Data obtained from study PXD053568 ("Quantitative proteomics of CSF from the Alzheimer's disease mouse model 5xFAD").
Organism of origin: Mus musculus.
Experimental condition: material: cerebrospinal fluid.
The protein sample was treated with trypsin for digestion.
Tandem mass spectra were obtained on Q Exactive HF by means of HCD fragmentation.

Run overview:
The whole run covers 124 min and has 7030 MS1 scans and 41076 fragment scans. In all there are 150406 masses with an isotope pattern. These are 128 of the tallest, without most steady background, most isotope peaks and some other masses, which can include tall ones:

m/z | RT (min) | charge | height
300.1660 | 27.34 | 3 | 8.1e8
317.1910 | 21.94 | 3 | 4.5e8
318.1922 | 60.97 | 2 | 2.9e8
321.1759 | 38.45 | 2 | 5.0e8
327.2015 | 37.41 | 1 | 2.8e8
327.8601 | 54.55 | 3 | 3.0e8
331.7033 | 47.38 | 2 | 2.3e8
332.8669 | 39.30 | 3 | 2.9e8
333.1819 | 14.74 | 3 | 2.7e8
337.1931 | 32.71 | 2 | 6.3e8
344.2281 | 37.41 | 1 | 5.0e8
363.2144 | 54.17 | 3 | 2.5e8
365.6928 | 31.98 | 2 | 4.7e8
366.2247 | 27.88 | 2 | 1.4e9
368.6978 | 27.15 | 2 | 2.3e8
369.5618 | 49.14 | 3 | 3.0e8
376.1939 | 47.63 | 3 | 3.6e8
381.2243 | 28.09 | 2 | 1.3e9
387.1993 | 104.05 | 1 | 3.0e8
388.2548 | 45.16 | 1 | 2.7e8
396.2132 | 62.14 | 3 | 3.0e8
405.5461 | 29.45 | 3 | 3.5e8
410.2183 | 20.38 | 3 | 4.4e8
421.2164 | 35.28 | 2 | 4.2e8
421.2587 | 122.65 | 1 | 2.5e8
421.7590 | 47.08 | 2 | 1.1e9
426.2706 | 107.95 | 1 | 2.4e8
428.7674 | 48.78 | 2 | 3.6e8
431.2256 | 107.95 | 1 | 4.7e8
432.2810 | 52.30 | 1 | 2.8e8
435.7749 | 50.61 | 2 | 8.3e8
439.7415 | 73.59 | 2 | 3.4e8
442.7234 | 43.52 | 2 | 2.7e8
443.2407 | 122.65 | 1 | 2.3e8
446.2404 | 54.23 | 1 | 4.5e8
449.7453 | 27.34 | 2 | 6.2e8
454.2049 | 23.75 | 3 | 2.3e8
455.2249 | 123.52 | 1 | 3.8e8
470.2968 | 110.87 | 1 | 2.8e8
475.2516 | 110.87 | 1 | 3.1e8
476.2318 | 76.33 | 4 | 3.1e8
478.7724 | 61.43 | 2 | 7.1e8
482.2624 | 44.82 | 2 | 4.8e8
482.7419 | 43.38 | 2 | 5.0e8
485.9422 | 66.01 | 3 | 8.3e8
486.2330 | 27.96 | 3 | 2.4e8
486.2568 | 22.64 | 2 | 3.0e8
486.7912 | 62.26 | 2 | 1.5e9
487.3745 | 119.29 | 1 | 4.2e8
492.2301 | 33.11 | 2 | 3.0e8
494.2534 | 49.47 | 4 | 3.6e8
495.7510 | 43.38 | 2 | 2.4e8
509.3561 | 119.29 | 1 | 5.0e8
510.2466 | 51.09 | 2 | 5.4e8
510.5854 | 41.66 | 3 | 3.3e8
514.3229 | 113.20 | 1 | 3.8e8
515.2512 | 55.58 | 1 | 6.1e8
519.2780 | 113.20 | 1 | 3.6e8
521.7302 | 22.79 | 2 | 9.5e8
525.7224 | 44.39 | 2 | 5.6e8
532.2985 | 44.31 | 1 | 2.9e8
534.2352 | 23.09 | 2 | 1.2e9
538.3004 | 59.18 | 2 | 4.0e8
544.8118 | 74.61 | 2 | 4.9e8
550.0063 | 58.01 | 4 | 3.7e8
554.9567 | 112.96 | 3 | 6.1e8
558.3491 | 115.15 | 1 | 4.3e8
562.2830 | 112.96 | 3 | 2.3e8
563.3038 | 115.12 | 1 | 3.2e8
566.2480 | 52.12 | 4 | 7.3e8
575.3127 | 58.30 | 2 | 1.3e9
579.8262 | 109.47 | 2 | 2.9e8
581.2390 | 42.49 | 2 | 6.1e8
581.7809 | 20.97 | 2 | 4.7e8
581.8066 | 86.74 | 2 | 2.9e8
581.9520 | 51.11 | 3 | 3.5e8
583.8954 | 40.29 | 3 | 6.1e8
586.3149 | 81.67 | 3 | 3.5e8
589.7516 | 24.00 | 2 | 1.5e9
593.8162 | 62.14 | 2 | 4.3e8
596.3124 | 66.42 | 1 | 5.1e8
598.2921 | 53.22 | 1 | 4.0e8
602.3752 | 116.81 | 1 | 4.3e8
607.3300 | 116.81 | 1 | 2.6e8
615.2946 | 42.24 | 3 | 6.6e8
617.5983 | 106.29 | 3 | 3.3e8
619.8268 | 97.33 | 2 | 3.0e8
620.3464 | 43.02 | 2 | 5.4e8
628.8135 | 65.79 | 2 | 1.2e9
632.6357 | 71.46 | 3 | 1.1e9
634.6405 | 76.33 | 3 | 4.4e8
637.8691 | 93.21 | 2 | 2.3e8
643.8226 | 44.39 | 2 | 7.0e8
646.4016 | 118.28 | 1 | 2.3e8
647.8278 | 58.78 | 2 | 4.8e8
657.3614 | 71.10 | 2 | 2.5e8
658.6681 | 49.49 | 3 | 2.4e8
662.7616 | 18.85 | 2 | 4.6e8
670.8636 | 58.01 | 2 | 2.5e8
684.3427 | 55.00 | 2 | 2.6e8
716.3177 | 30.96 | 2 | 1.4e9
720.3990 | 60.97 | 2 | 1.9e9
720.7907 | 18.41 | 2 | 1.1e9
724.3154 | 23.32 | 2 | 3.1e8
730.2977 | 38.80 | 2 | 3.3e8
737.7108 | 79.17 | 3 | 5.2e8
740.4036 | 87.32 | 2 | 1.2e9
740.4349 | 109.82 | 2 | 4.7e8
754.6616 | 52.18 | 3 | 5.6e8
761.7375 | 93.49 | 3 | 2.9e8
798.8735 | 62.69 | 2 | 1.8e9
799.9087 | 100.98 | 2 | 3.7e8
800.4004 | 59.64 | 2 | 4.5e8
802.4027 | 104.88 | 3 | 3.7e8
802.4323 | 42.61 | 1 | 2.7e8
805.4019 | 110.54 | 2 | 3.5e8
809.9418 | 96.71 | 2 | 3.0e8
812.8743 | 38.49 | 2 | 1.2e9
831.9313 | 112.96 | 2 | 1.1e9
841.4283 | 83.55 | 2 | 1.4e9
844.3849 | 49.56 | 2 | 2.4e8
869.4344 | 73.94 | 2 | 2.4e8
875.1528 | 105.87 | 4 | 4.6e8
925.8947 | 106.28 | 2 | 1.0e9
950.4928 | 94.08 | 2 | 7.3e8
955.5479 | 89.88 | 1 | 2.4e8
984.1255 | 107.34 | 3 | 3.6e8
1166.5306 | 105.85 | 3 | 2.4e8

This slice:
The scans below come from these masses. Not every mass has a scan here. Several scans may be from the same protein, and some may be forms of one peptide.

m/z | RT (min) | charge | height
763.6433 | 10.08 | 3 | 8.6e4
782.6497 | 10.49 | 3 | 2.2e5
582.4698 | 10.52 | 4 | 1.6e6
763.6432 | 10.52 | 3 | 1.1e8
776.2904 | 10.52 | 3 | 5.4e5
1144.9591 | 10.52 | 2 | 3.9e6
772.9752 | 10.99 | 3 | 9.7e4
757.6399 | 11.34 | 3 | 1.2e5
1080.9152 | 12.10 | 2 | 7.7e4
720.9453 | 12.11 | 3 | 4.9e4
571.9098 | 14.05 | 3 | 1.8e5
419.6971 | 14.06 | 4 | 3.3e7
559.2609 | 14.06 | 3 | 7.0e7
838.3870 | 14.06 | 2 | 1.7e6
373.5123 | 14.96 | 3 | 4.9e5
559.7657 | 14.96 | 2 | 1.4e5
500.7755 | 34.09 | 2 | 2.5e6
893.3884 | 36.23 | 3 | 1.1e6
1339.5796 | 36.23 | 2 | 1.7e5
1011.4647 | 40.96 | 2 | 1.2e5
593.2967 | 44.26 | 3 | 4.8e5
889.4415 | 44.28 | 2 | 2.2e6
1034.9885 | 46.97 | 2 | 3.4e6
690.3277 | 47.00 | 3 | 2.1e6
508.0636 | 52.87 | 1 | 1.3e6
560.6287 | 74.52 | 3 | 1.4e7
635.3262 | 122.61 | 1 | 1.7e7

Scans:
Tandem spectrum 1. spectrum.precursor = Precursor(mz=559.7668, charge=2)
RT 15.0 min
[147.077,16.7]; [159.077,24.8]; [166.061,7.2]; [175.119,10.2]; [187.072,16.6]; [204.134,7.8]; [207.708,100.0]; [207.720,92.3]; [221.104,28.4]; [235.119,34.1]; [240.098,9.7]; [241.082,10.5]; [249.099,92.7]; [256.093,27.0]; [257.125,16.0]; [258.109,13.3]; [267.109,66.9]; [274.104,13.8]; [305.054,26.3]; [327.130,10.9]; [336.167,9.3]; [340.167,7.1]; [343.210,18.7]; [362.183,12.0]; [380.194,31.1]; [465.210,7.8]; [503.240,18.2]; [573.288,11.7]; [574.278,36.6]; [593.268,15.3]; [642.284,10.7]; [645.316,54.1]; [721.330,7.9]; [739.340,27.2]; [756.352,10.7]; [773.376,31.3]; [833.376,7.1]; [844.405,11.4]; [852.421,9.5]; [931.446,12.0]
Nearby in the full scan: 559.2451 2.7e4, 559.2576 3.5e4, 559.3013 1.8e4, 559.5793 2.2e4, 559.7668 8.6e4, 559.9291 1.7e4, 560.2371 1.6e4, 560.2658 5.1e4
Match: EHIPHTEQQ
Probability: 99%
Protein: SPARC-like protein 1 (Sparcl1, P70663)
Assignments:
m/z 147.077: y1 +Q
m/z 642.284: y5
m/z 739.340: y6 +P
m/z 852.421: y7 +I
m/z 267.109: b2 +EH
m/z 380.194: b3 +I
m/z 844.405: b7
m/z 257.125: y2-18
m/z 258.109: y2-17
m/z 721.330: y6-18
m/z 249.099: b2-18
m/z 362.183: b3-18
m/z 336.167: int PHT
m/z 465.210: int PHTE
m/z 593.268: int PHTEQ

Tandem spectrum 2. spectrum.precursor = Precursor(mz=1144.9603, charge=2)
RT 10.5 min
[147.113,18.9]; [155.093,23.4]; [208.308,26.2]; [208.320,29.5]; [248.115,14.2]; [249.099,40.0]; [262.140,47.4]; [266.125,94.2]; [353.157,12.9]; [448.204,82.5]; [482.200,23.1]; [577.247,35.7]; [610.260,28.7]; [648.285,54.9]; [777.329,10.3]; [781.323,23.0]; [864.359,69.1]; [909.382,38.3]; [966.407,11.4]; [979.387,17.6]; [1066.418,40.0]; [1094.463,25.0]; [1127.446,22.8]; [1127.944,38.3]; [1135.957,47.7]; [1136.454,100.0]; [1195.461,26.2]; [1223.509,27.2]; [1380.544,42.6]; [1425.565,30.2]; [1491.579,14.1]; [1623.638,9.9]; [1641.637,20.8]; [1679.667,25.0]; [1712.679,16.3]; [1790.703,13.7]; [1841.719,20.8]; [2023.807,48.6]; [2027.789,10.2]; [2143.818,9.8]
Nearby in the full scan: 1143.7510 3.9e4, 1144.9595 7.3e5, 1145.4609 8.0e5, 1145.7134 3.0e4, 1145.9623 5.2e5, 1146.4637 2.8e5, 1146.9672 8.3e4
Match: HQSEQGNQGQESDSEAEGEDK
Probability: 99%
Protein: SPARC-like protein 1 (Sparcl1, P70663)
Assignments:
m/z 147.113: y1 +K
m/z 262.140: y2 +D
m/z 448.204: y4 +GE
m/z 577.247: y5 +E
m/z 648.285: y6 +A
m/z 777.329: y7 +E
m/z 864.359: y8 +S
m/z 979.387: y9 +D
m/z 1066.418: y10 +S
m/z 1195.461: y11 +E
m/z 1380.544: y13 +GQ
m/z 1679.667: y16 +GNQ
m/z 2023.807: y19 +SEQ
m/z 266.125: b2 +HQ
m/z 353.157: b3 +S
m/z 482.200: b4 +E
m/z 610.260: b5 +Q
m/z 781.323: b7 +GN
m/z 909.382: b8 +Q
m/z 966.407: b9 +G
m/z 1094.463: b10 +Q
m/z 1223.509: b11 +E
m/z 1425.565: b13 +SD
m/z 1641.637: b15 +SE
m/z 1712.679: b16 +A
m/z 1841.719: b17 +E
m/z 2027.789: b19 +GE
m/z 1491.579: y14-17
m/z 1790.703: y17-17
m/z 248.115: b2-18
m/z 249.099: b2-17
m/z 1623.638: b15-18
m/z 1135.957: precursor-18(2+)
m/z 1136.454: precursor-17(2+)

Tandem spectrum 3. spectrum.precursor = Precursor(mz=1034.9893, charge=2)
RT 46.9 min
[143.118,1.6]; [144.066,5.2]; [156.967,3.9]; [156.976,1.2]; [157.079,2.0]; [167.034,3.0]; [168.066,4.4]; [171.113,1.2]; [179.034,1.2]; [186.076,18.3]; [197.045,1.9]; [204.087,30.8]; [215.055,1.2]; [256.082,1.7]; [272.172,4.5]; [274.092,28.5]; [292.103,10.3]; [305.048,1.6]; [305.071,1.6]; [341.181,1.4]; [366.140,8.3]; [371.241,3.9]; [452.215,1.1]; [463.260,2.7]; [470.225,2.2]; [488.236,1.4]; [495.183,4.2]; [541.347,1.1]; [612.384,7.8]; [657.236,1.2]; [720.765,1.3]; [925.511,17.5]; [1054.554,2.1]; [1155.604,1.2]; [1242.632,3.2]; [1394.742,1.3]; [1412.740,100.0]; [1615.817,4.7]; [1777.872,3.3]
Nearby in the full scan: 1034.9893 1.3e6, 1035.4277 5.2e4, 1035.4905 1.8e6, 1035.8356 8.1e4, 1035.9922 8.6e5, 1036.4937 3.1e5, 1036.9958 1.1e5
Match: AVSTEPTDAAVVPR and O-linked sugar of composition HexNAc1Hex1NeuAc1 (+656.228 Da), position not fixed by the fragments
Probability: 90%
Protein: SPARC-like protein 1 (Sparcl1, P70663)
Assignments:
m/z 272.172: y2 +PR
m/z 371.241: y3 +V
m/z 541.347: y5 +AV
m/z 612.384: y6 +A
m/z 925.511: y9 +PTD
m/z 463.260: y9(2+)
m/z 1054.554: y10 +E
m/z 1155.604: y11 +T
m/z 1242.632: y12 +S
m/z 171.113: b2 +AV
m/z 488.236: b5 +STE
m/z 341.181: b4-18
m/z 470.225: b5-18
m/z 143.118: a2
m/z 144.066: HexNAc fragment
m/z 168.066: HexNAc-2H2O
m/z 186.076: HexNAc-H2O
m/z 204.087: HexNAc
m/z 274.092: NeuAc-H2O
m/z 292.103: NeuAc
m/z 366.140: HexHexNAc
m/z 657.236: HexHexNAcNeuAc
m/z 1412.740: Y0
m/z 1615.817: Y1

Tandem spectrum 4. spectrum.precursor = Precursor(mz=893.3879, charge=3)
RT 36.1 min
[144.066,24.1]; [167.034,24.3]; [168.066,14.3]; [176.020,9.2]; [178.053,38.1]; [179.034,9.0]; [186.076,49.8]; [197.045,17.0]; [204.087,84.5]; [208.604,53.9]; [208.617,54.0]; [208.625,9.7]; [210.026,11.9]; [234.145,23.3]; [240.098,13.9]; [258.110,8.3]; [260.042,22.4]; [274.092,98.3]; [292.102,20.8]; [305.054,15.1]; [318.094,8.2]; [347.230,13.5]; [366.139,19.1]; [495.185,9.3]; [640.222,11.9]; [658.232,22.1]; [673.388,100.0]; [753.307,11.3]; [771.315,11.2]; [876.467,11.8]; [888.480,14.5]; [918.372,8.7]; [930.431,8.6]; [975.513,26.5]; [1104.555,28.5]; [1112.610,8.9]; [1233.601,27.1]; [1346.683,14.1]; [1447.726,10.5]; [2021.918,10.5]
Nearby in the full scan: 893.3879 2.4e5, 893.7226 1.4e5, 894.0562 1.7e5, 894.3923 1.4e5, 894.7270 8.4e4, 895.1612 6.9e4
Match: EQSDDTLEESSQPTQISK and O-linked sugar of composition HexNAc1Hex1NeuAc1 (+656.228 Da), position not fixed by the fragments
Probability: 90%
Protein: SPARC-like protein 1 (Sparcl1, P70663)
Assignments:
m/z 234.145: y2 +SK
m/z 347.230: y3 +I
m/z 673.388: y6 +PTQ
m/z 888.480: y8 +SQ
m/z 975.513: y9 +S
m/z 1104.555: y10 +E
m/z 1233.601: y11 +E
m/z 1346.683: y12 +L
m/z 1447.726: y13 +T
m/z 258.110: b2 +EQ
m/z 918.372: b8
m/z 240.098: b2-18
m/z 658.232: b6-18
m/z 771.315: b7-18
m/z 144.066: HexNAc fragment
m/z 168.066: HexNAc-2H2O
m/z 186.076: HexNAc-H2O
m/z 204.087: HexNAc
m/z 274.092: NeuAc-H2O
m/z 292.102: NeuAc
m/z 366.139: HexHexNAc
m/z 2021.918: Y0
m/z 318.094: int SDD

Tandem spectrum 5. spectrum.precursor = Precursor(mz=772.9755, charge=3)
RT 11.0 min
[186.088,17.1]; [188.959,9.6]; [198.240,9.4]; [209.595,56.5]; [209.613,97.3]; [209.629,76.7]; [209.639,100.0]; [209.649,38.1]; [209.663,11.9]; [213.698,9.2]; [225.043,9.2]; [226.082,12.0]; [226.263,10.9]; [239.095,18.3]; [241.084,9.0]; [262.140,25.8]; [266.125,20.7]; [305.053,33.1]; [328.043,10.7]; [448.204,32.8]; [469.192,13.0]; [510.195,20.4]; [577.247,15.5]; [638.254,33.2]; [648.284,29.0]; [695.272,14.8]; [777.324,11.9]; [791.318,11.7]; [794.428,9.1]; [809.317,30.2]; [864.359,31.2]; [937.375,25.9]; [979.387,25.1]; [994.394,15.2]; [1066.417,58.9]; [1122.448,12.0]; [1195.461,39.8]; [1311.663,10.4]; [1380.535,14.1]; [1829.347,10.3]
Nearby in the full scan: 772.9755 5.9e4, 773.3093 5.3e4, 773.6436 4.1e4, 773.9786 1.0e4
Compared with scan 2, this peptide measures about 28.00 Da heavier. Recurring here: that scan's y5, y6, y7, y8, y9, y10, y11 and y13. Moved by the same mass: scan 2's b4 to 510.195, b5 to 638.254, b7 to 809.317, b8 to 937.375, b9 to 994.394.
Match: HQS(fo)EQGNQGQESDSEAEGEDK
Probability: 80%
Alternative assignments: (fo)-HQSEQGNQGQESDSEAEGEDK 5%
The site of the modification is ambiguous.
Protein: SPARC-like protein 1 (Sparcl1, P70663)
Assignments (top candidate):
m/z 262.140: y2 +DK
m/z 448.204: y4 +GE
m/z 577.247: y5 +E
m/z 648.284: y6 +A
m/z 777.324: y7 +E
m/z 864.359: y8 +S
m/z 979.387: y9 +D
m/z 1066.417: y10 +S
m/z 1195.461: y11 +E
m/z 1380.535: y13 +GQ
m/z 266.125: b2 +HQ
m/z 510.195: b4 +S(fo)E
m/z 638.254: b5 +Q
m/z 695.272: b6 +G
m/z 809.317: b7 +N
m/z 937.375: b8 +Q
m/z 469.192: b8(2+)
m/z 994.394: b9 +G
m/z 1122.448: b10 +Q
m/z 186.088: int QG

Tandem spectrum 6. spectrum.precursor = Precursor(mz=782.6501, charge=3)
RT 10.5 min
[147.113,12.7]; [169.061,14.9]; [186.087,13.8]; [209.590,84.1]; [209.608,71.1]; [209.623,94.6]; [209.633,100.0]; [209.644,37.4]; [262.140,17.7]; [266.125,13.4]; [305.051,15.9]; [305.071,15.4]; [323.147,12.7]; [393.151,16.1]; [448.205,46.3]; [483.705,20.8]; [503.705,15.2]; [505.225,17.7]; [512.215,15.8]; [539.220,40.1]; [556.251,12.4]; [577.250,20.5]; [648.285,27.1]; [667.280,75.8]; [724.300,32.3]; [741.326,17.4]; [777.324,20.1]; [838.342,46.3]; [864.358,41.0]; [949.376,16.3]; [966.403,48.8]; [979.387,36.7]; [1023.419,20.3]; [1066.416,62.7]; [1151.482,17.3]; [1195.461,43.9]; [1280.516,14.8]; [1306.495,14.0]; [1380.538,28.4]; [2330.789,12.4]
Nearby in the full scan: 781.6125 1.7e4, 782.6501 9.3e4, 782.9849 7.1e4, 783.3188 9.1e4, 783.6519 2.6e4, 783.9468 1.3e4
Match: H(cam)QSEQGNQGQESDSEAEGEDK
Probability: 45%
Alternative assignments: (cam)-HQSEQGNQGQESDSEAEGEDK 20%; HQSE(cam)QGNQGQESDSEAEGEDK 5%
The site of the modification is ambiguous.
Protein: SPARC-like protein 1 (Sparcl1, P70663), if the peptide is right
Assignments (top candidate):
m/z 147.113: y1 +K
m/z 262.140: y2 +D
m/z 448.205: y4 +GE
m/z 577.250: y5 +E
m/z 648.285: y6 +A
m/z 777.324: y7 +E
m/z 864.358: y8 +S
m/z 979.387: y9 +D
m/z 1066.416: y10 +S
m/z 1195.461: y11 +E
m/z 1380.538: y13 +GQ
m/z 323.147: b2 +H(cam)Q
m/z 539.220: b4 +SE
m/z 667.280: b5 +Q
m/z 724.300: b6 +G
m/z 838.342: b7 +N
m/z 966.403: b8 +Q
m/z 483.705: b8(2+)
m/z 1023.419: b9 +G
m/z 512.215: b9(2+)
m/z 1151.482: b10 +Q
m/z 1280.516: b11 +E
m/z 1306.495: y12-17
m/z 393.151: b3-17
m/z 949.376: b8-17
m/z 503.705: b9-17(2+)
m/z 186.087: int QG

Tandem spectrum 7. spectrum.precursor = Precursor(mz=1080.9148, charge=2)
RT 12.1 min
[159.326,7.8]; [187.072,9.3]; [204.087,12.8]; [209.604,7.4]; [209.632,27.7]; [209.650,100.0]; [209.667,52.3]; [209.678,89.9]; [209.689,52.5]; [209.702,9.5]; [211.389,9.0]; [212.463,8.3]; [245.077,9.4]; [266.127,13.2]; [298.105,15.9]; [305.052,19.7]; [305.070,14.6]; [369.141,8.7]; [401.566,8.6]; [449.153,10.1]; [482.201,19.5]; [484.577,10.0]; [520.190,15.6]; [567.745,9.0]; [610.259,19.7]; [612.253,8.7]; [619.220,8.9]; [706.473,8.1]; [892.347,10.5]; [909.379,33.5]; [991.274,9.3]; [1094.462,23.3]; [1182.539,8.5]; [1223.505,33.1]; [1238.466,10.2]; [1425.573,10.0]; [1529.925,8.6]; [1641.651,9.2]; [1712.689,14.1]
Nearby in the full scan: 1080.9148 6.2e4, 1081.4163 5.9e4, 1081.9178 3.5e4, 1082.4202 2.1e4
Relative to scan 2, this peptide measures about 128.09 Da lighter. Shared peaks include scan 2's b4, b5, b8, b10, b11, b13, b15 and b16. Shifted by that mass: scan 2's y5 to 449.153 (y4 here), y6 to 520.190 (y5 here).
Match: HQSEQGNQGQESDSEAEGED
Probability: 90%
Protein: SPARC-like protein 1 (Sparcl1, P70663)
Assignments:
m/z 449.153: y4
m/z 520.190: y5 +A
m/z 266.127: b2 +HQ
m/z 482.201: b4 +SE
m/z 610.259: b5 +Q
m/z 909.379: b8 +GNQ
m/z 1094.462: b10 +GQ
m/z 1223.505: b11 +E
m/z 612.253: b11(2+)
m/z 1425.573: b13 +SD
m/z 1641.651: b15 +SE
m/z 1712.689: b16 +A
m/z 245.077: y2-18
m/z 892.347: b8-17

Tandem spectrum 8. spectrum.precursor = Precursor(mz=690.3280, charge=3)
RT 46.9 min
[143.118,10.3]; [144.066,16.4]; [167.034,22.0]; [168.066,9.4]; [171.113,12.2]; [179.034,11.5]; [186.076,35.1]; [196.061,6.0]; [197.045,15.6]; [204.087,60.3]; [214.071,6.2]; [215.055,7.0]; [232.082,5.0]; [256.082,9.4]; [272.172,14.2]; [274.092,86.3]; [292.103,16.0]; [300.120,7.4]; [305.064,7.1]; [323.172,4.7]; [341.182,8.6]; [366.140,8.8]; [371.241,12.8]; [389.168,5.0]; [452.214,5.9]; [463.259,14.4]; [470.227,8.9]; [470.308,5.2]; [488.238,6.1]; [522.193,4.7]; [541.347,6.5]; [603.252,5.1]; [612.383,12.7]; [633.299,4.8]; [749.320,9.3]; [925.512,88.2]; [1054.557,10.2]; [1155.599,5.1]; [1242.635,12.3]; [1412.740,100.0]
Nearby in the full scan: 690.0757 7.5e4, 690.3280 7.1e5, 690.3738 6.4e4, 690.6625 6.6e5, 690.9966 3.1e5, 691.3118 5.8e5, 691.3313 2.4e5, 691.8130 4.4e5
Match: AVSTEPTDAAVVPR with O-linked sugar of composition HexNAc1Hex1NeuAc1 (+656.228 Da) (unlocalised)
Probability: 90%
Protein: SPARC-like protein 1 (Sparcl1, P70663)
Assignments:
m/z 272.172: y2 +PR
m/z 371.241: y3 +V
m/z 470.308: y4 +V
m/z 541.347: y5 +A
m/z 612.383: y6 +A
m/z 925.512: y9 +PTD
m/z 463.259: y9(2+)
m/z 1054.557: y10 +E
m/z 1155.599: y11 +T
m/z 1242.635: y12 +S
m/z 171.113: b2 +AV
m/z 488.238: b5 +STE
m/z 341.182: b4-18
m/z 470.227: b5-18
m/z 143.118: a2
m/z 144.066: HexNAc fragment
m/z 168.066: HexNAc-2H2O
m/z 186.076: HexNAc-H2O
m/z 204.087: HexNAc
m/z 274.092: NeuAc-H2O
m/z 292.103: NeuAc
m/z 366.140: HexHexNAc
m/z 1412.740: Y0

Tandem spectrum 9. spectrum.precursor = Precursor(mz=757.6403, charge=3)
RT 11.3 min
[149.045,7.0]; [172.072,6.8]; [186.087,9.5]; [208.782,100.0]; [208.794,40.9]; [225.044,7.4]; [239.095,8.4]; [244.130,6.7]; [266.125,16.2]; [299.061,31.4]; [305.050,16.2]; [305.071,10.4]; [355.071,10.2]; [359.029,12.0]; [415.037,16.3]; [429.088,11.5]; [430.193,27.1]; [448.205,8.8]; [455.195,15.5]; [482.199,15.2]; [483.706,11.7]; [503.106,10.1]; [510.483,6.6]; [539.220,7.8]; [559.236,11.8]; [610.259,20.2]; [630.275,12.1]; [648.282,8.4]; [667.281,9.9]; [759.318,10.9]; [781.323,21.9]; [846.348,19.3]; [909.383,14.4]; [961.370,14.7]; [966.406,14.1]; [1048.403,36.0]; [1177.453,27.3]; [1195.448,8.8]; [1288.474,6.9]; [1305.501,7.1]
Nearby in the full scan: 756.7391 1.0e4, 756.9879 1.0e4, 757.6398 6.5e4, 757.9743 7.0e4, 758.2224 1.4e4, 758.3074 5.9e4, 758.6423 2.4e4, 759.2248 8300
Match: no reliable match

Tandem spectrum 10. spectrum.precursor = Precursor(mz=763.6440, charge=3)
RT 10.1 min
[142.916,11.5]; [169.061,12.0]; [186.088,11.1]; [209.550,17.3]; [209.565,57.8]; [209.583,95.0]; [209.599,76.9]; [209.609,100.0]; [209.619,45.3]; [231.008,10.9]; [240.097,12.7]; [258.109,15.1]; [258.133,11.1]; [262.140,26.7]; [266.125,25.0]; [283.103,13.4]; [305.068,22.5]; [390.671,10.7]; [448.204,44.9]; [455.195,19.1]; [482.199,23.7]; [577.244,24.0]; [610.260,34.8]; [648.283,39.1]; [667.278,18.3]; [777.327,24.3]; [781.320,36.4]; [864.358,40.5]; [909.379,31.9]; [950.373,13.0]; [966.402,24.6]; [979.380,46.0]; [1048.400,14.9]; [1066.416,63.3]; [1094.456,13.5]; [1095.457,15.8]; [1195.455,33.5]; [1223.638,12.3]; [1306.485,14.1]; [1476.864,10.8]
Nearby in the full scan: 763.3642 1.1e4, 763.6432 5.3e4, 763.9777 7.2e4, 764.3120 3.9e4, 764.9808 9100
The same neutral mass as scan 2, at another charge and at about the same time. The peaks in common include that scan's y4, y5, y6, y7, y8, y9, y10 and y11.
Match: HQSEQGNQGQESDSEAEGEDK
Probability: 99%
Protein: SPARC-like protein 1 (Sparcl1, P70663)
Assignments:
m/z 262.140: y2 +DK
m/z 448.204: y4 +GE
m/z 577.244: y5 +E
m/z 648.283: y6 +A
m/z 777.327: y7 +E
m/z 864.358: y8 +S
m/z 979.380: y9 +D
m/z 1066.416: y10 +S
m/z 1195.455: y11 +E
m/z 266.125: b2 +HQ
m/z 482.199: b4 +SE
m/z 610.260: b5 +Q
m/z 667.278: b6 +G
m/z 781.320: b7 +N
m/z 909.379: b8 +Q
m/z 455.195: b8(2+)
m/z 966.402: b9 +G
m/z 1094.456: b10 +Q
m/z 1048.400: y10-18
m/z 1306.485: y12-17
m/z 186.088: int QG
m/z 240.097: int EQ-18
m/z 258.109: int EQ
m/z 1095.457: b10 iso1

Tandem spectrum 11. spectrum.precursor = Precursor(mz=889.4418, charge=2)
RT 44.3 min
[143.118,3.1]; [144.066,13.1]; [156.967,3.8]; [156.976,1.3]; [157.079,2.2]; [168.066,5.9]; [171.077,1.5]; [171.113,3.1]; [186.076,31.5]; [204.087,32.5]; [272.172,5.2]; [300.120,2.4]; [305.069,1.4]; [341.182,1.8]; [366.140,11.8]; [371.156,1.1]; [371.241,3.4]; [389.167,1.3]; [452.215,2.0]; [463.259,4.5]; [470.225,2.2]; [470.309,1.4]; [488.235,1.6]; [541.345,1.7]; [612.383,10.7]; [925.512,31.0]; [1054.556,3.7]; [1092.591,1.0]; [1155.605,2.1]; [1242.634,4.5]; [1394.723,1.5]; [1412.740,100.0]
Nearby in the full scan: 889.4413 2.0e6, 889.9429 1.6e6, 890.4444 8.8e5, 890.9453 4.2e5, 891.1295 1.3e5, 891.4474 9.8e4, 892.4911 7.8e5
Match: AVSTEPTDAAVVPR with O-linked sugar of composition HexNAc1Hex1 (+365.132 Da); the site is not settled
Probability: 90%
Protein: SPARC-like protein 1 (Sparcl1, P70663)
Assignments:
m/z 272.172: y2 +PR
m/z 371.241: y3 +V
m/z 470.309: y4 +V
m/z 541.345: y5 +A
m/z 612.383: y6 +A
m/z 925.512: y9 +PTD
m/z 463.259: y9(2+)
m/z 1054.556: y10 +E
m/z 1155.605: y11 +T
m/z 1242.634: y12 +S
m/z 171.113: b2 +AV
m/z 488.235: b5 +STE
m/z 341.182: b4-18
m/z 470.225: b5-18
m/z 143.118: a2
m/z 144.066: HexNAc fragment
m/z 168.066: HexNAc-2H2O
m/z 186.076: HexNAc-H2O
m/z 204.087: HexNAc
m/z 366.140: HexHexNAc
m/z 1412.740: Y0

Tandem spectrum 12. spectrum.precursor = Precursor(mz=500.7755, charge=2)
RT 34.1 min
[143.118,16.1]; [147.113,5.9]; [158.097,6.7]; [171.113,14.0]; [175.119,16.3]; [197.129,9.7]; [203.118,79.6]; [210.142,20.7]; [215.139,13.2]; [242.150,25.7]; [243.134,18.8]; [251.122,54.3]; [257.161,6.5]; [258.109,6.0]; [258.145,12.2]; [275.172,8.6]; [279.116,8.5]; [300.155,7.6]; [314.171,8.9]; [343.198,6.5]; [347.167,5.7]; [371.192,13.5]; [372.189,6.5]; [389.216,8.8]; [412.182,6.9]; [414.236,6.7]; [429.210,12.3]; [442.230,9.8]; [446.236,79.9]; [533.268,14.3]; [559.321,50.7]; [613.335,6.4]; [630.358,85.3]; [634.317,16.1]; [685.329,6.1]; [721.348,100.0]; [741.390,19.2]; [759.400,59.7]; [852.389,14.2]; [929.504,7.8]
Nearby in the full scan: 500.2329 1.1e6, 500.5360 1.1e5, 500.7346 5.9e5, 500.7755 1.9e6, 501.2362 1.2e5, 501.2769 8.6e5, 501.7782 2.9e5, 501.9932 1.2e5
Match: AGLEAIGNQK
Probability: 99%
Protein: SPARC-like protein 1 (Sparcl1, P70663)
Assignments:
m/z 147.113: y1 +K
m/z 275.172: y2 +Q
m/z 389.216: y3 +N
m/z 446.236: y4 +G
m/z 559.321: y5 +I
m/z 630.358: y6 +A
m/z 759.400: y7 +E
m/z 929.504: y9 +GL
m/z 242.150: b3 +AGL
m/z 371.192: b4 +E
m/z 442.230: b5 +A
m/z 257.161: y2-18
m/z 258.145: y2-17
m/z 372.189: y3-17
m/z 429.210: y4-17
m/z 613.335: y6-17
m/z 741.390: y7-18
m/z 343.198: a4
m/z 414.236: a5
m/z 143.118: int GL-28
m/z 171.113: int GL
m/z 215.139: int LE-28
m/z 243.134: int LE
m/z 300.155: int GLE
m/z 314.171: int LEA
Likely co-fragmented peptide: FMSTSVGDR (2+, m/z 500.23): y1 175.119, b2 279.116, y3 347.167, y5 533.268, y6 634.317, y7 721.348, y8 852.389

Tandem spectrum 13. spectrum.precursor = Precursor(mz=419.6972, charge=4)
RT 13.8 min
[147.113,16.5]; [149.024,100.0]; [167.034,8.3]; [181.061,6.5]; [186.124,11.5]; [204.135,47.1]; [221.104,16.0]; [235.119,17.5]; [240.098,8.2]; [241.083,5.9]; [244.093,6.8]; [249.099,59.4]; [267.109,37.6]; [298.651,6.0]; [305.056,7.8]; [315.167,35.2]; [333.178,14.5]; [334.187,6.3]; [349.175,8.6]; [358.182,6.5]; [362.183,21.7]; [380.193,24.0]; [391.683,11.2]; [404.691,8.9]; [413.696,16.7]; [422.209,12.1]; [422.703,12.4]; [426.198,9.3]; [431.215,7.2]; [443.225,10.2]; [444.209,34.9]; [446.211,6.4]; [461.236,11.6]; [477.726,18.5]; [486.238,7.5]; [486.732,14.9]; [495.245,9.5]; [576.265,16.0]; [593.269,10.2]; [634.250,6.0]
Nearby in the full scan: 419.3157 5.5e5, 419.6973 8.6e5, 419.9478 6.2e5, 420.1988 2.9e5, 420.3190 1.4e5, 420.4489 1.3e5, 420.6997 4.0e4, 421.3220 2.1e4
Match: EHIPHTEQQDQEGK
Probability: 99%
Protein: SPARC-like protein 1 (Sparcl1, P70663)
Assignments:
m/z 147.113: y1 +K
m/z 204.135: y2 +G
m/z 333.178: y3 +E
m/z 461.236: y4 +Q
m/z 576.265: y5 +D
m/z 267.109: b2 +EH
m/z 380.193: b3 +I
m/z 358.182: b6(2+) +PHT
m/z 422.703: b7(2+) +E
m/z 486.732: b8(2+) +Q
m/z 186.124: y2-18
m/z 315.167: y3-18
m/z 443.225: y4-18
m/z 444.209: y4-17
m/z 249.099: b2-18
m/z 362.183: b3-18
m/z 298.651: b5-18(2+)
m/z 349.175: b6-18(2+)
m/z 413.696: b7-18(2+)
m/z 477.726: b8-18(2+)
m/z 235.119: int PH
m/z 244.093: int QD
m/z 593.269: int PHTEQ

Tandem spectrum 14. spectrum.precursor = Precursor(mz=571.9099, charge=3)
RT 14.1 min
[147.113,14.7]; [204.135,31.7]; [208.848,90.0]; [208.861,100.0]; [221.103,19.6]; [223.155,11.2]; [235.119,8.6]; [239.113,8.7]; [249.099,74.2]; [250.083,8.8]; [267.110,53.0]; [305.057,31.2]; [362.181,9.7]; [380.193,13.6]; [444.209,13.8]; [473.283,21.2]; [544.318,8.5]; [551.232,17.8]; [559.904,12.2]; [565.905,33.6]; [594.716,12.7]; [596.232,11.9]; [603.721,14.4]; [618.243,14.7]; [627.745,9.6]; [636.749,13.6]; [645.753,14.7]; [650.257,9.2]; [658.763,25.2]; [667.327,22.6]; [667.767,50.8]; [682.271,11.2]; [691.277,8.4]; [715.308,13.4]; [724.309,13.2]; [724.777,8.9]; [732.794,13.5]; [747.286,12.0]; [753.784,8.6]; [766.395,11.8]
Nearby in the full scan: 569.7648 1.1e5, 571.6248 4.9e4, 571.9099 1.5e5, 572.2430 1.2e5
Match: EHIPHTEQQDQEGK, carrying a calcium ion in place of two protons (+37.947 Da) at an undetermined site
Probability: 40%
Protein: SPARC-like protein 1 (Sparcl1, P70663), if the peptide is right
Assignments:
m/z 147.113: y1 +K
m/z 204.135: y2 +G
m/z 667.767: y11(2+)
m/z 724.309: y12(2+) +I
m/z 267.110: b2 +EH
m/z 380.193: b3 +I
m/z 691.277: b11(2+)
m/z 444.209: y4-17
m/z 658.763: y11-18(2+)
m/z 715.308: y12-18(2+)
m/z 249.099: b2-18
m/z 362.181: b3-18
m/z 618.243: b10-18(2+)
m/z 682.271: b11-18(2+)
m/z 747.286: b12-17(2+)
m/z 239.113: a2
m/z 565.905: precursor-18(3+)
m/z 235.119: int PH

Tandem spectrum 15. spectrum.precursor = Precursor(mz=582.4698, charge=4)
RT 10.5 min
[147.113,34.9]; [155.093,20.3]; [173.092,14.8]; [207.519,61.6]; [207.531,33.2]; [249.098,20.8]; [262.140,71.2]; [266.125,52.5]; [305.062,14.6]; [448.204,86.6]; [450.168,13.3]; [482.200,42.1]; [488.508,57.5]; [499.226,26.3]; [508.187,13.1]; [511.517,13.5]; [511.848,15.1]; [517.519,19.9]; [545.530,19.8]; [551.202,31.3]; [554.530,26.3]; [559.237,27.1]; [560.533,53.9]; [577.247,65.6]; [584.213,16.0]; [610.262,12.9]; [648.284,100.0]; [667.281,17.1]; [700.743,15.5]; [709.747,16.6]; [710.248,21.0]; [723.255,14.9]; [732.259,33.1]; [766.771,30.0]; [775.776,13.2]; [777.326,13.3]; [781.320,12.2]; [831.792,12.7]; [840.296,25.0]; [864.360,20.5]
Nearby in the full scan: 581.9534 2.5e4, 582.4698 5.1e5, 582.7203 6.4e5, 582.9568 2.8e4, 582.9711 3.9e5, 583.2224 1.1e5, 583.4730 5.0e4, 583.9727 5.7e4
Compared with scan 10, this peptide measures about 37.94 Da heavier. The peaks in common include that scan's b6, b7, y2, y4, y5, y6, y7 and y8.
Match: HQSEQGNQGQESDSEAEGEDK and a calcium ion in place of two protons (+37.947 Da), position not fixed by the fragments
Probability: 90%
Protein: SPARC-like protein 1 (Sparcl1, P70663)
Assignments:
m/z 147.113: y1 +K
m/z 262.140: y2 +D
m/z 448.204: y4 +GE
m/z 577.247: y5 +E
m/z 648.284: y6 +A
m/z 777.326: y7 +E
m/z 864.360: y8 +S
m/z 709.747: y13(2+)
m/z 266.125: b2 +HQ
m/z 482.200: b4 +SE
m/z 610.262: b5 +Q
m/z 667.281: b6 +G
m/z 781.320: b7 +N
m/z 732.259: b13(2+)
m/z 775.776: b14(2+) +S
m/z 840.296: b15(2+) +E
m/z 559.237: y5-18
m/z 700.743: y13-18(2+)
m/z 249.098: b2-17
m/z 723.255: b13-18(2+)
m/z 766.771: b14-18(2+)
m/z 710.248: y13(2+) iso1

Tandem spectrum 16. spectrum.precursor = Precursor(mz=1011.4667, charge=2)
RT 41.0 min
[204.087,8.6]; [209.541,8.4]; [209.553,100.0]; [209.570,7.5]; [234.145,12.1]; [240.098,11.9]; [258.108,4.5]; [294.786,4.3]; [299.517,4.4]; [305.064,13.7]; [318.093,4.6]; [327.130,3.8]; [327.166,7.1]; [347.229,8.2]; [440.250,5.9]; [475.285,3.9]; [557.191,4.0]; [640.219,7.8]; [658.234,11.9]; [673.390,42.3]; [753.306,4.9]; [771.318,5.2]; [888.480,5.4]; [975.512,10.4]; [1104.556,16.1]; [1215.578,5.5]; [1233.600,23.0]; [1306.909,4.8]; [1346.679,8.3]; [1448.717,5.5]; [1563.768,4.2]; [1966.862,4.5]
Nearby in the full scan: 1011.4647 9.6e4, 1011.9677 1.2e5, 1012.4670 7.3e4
Match: EQSDDTLEESSQPTQISK
Probability: 99%
Protein: SPARC-like protein 1 (Sparcl1, P70663)
Assignments:
m/z 234.145: y2 +SK
m/z 347.229: y3 +I
m/z 475.285: y4 +Q
m/z 673.390: y6 +PT
m/z 888.480: y8 +SQ
m/z 975.512: y9 +S
m/z 1104.556: y10 +E
m/z 1233.600: y11 +E
m/z 1346.679: y12 +L
m/z 258.108: b2 +EQ
m/z 1215.578: y11-18
m/z 240.098: b2-18
m/z 327.130: b3-18
m/z 557.191: b5-18
m/z 658.234: b6-18
m/z 771.318: b7-18
m/z 318.093: int SDD
m/z 327.166: int QPT
m/z 440.250: int PTQI

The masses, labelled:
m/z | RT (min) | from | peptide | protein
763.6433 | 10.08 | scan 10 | HQSEQGNQGQESDSEAEGEDK | Sparcl1
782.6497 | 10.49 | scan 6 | H(cam)QSEQGNQGQESDSEAEGEDK (only a guess) | Sparcl1, if the peptide is right
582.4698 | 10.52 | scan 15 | HQSEQGNQGQESDSEAEGEDK, carrying a calcium ion in place of two protons (+37.947 Da) at an undetermined site | Sparcl1
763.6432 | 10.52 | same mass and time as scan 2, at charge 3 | HQSEQGNQGQESDSEAEGEDK | Sparcl1
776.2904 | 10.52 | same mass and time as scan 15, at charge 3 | HQSEQGNQGQESDSEAEGEDK + a calcium ion in place of two protons (+37.947 Da) (site open) | Sparcl1
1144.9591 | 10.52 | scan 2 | HQSEQGNQGQESDSEAEGEDK | Sparcl1
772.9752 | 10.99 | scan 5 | HQS(fo)EQGNQGQESDSEAEGEDK (site uncertain) | Sparcl1
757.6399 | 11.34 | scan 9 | unassigned | -
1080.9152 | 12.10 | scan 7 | HQSEQGNQGQESDSEAEGED | Sparcl1
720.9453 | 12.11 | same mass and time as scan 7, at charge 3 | HQSEQGNQGQESDSEAEGED | Sparcl1
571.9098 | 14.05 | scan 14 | EHIPHTEQQDQEGK and a calcium ion in place of two protons (+37.947 Da), position not fixed by the fragments (only a guess) | Sparcl1, if the peptide is right
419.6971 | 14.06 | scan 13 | EHIPHTEQQDQEGK | Sparcl1
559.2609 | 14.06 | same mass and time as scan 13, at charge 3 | EHIPHTEQQDQEGK | Sparcl1
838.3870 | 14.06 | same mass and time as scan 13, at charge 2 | EHIPHTEQQDQEGK | Sparcl1
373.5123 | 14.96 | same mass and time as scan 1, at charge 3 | EHIPHTEQQ | Sparcl1
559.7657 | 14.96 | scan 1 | EHIPHTEQQ | Sparcl1
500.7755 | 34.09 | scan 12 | AGLEAIGNQK | Sparcl1
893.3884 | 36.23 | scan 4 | EQSDDTLEESSQPTQISK with O-linked sugar of composition HexNAc1Hex1NeuAc1 (+656.228 Da) (unlocalised) | Sparcl1
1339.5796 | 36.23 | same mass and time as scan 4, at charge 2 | EQSDDTLEESSQPTQISK with O-linked sugar of composition HexNAc1Hex1NeuAc1 (+656.228 Da); the site is not settled | Sparcl1
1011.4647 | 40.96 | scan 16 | EQSDDTLEESSQPTQISK | Sparcl1
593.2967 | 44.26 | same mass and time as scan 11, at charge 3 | AVSTEPTDAAVVPR with O-linked sugar of composition HexNAc1Hex1 (+365.132 Da) (unlocalised) | Sparcl1
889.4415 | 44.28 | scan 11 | AVSTEPTDAAVVPR with O-linked sugar of composition HexNAc1Hex1 (+365.132 Da); the site is not settled | Sparcl1
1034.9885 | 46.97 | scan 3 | AVSTEPTDAAVVPR with O-linked sugar of composition HexNAc1Hex1NeuAc1 (+656.228 Da); the site is not settled | Sparcl1
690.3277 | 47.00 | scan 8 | AVSTEPTDAAVVPR + O-linked sugar of composition HexNAc1Hex1NeuAc1 (+656.228 Da) (site open) | Sparcl1
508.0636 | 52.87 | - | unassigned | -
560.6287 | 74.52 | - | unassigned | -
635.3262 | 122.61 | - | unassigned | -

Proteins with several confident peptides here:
- Scans 1, 2, 3, 4, 5, 7, 8, 10, 11, 12, 13, 15 and 16: 7 peptides of SPARC-like protein 1 (Sparcl1, P70663). These scans cover residues 238-255, 259-279, 285-308 and 314-327 of its 650 residues. Scans 6 and 14 may belong here too.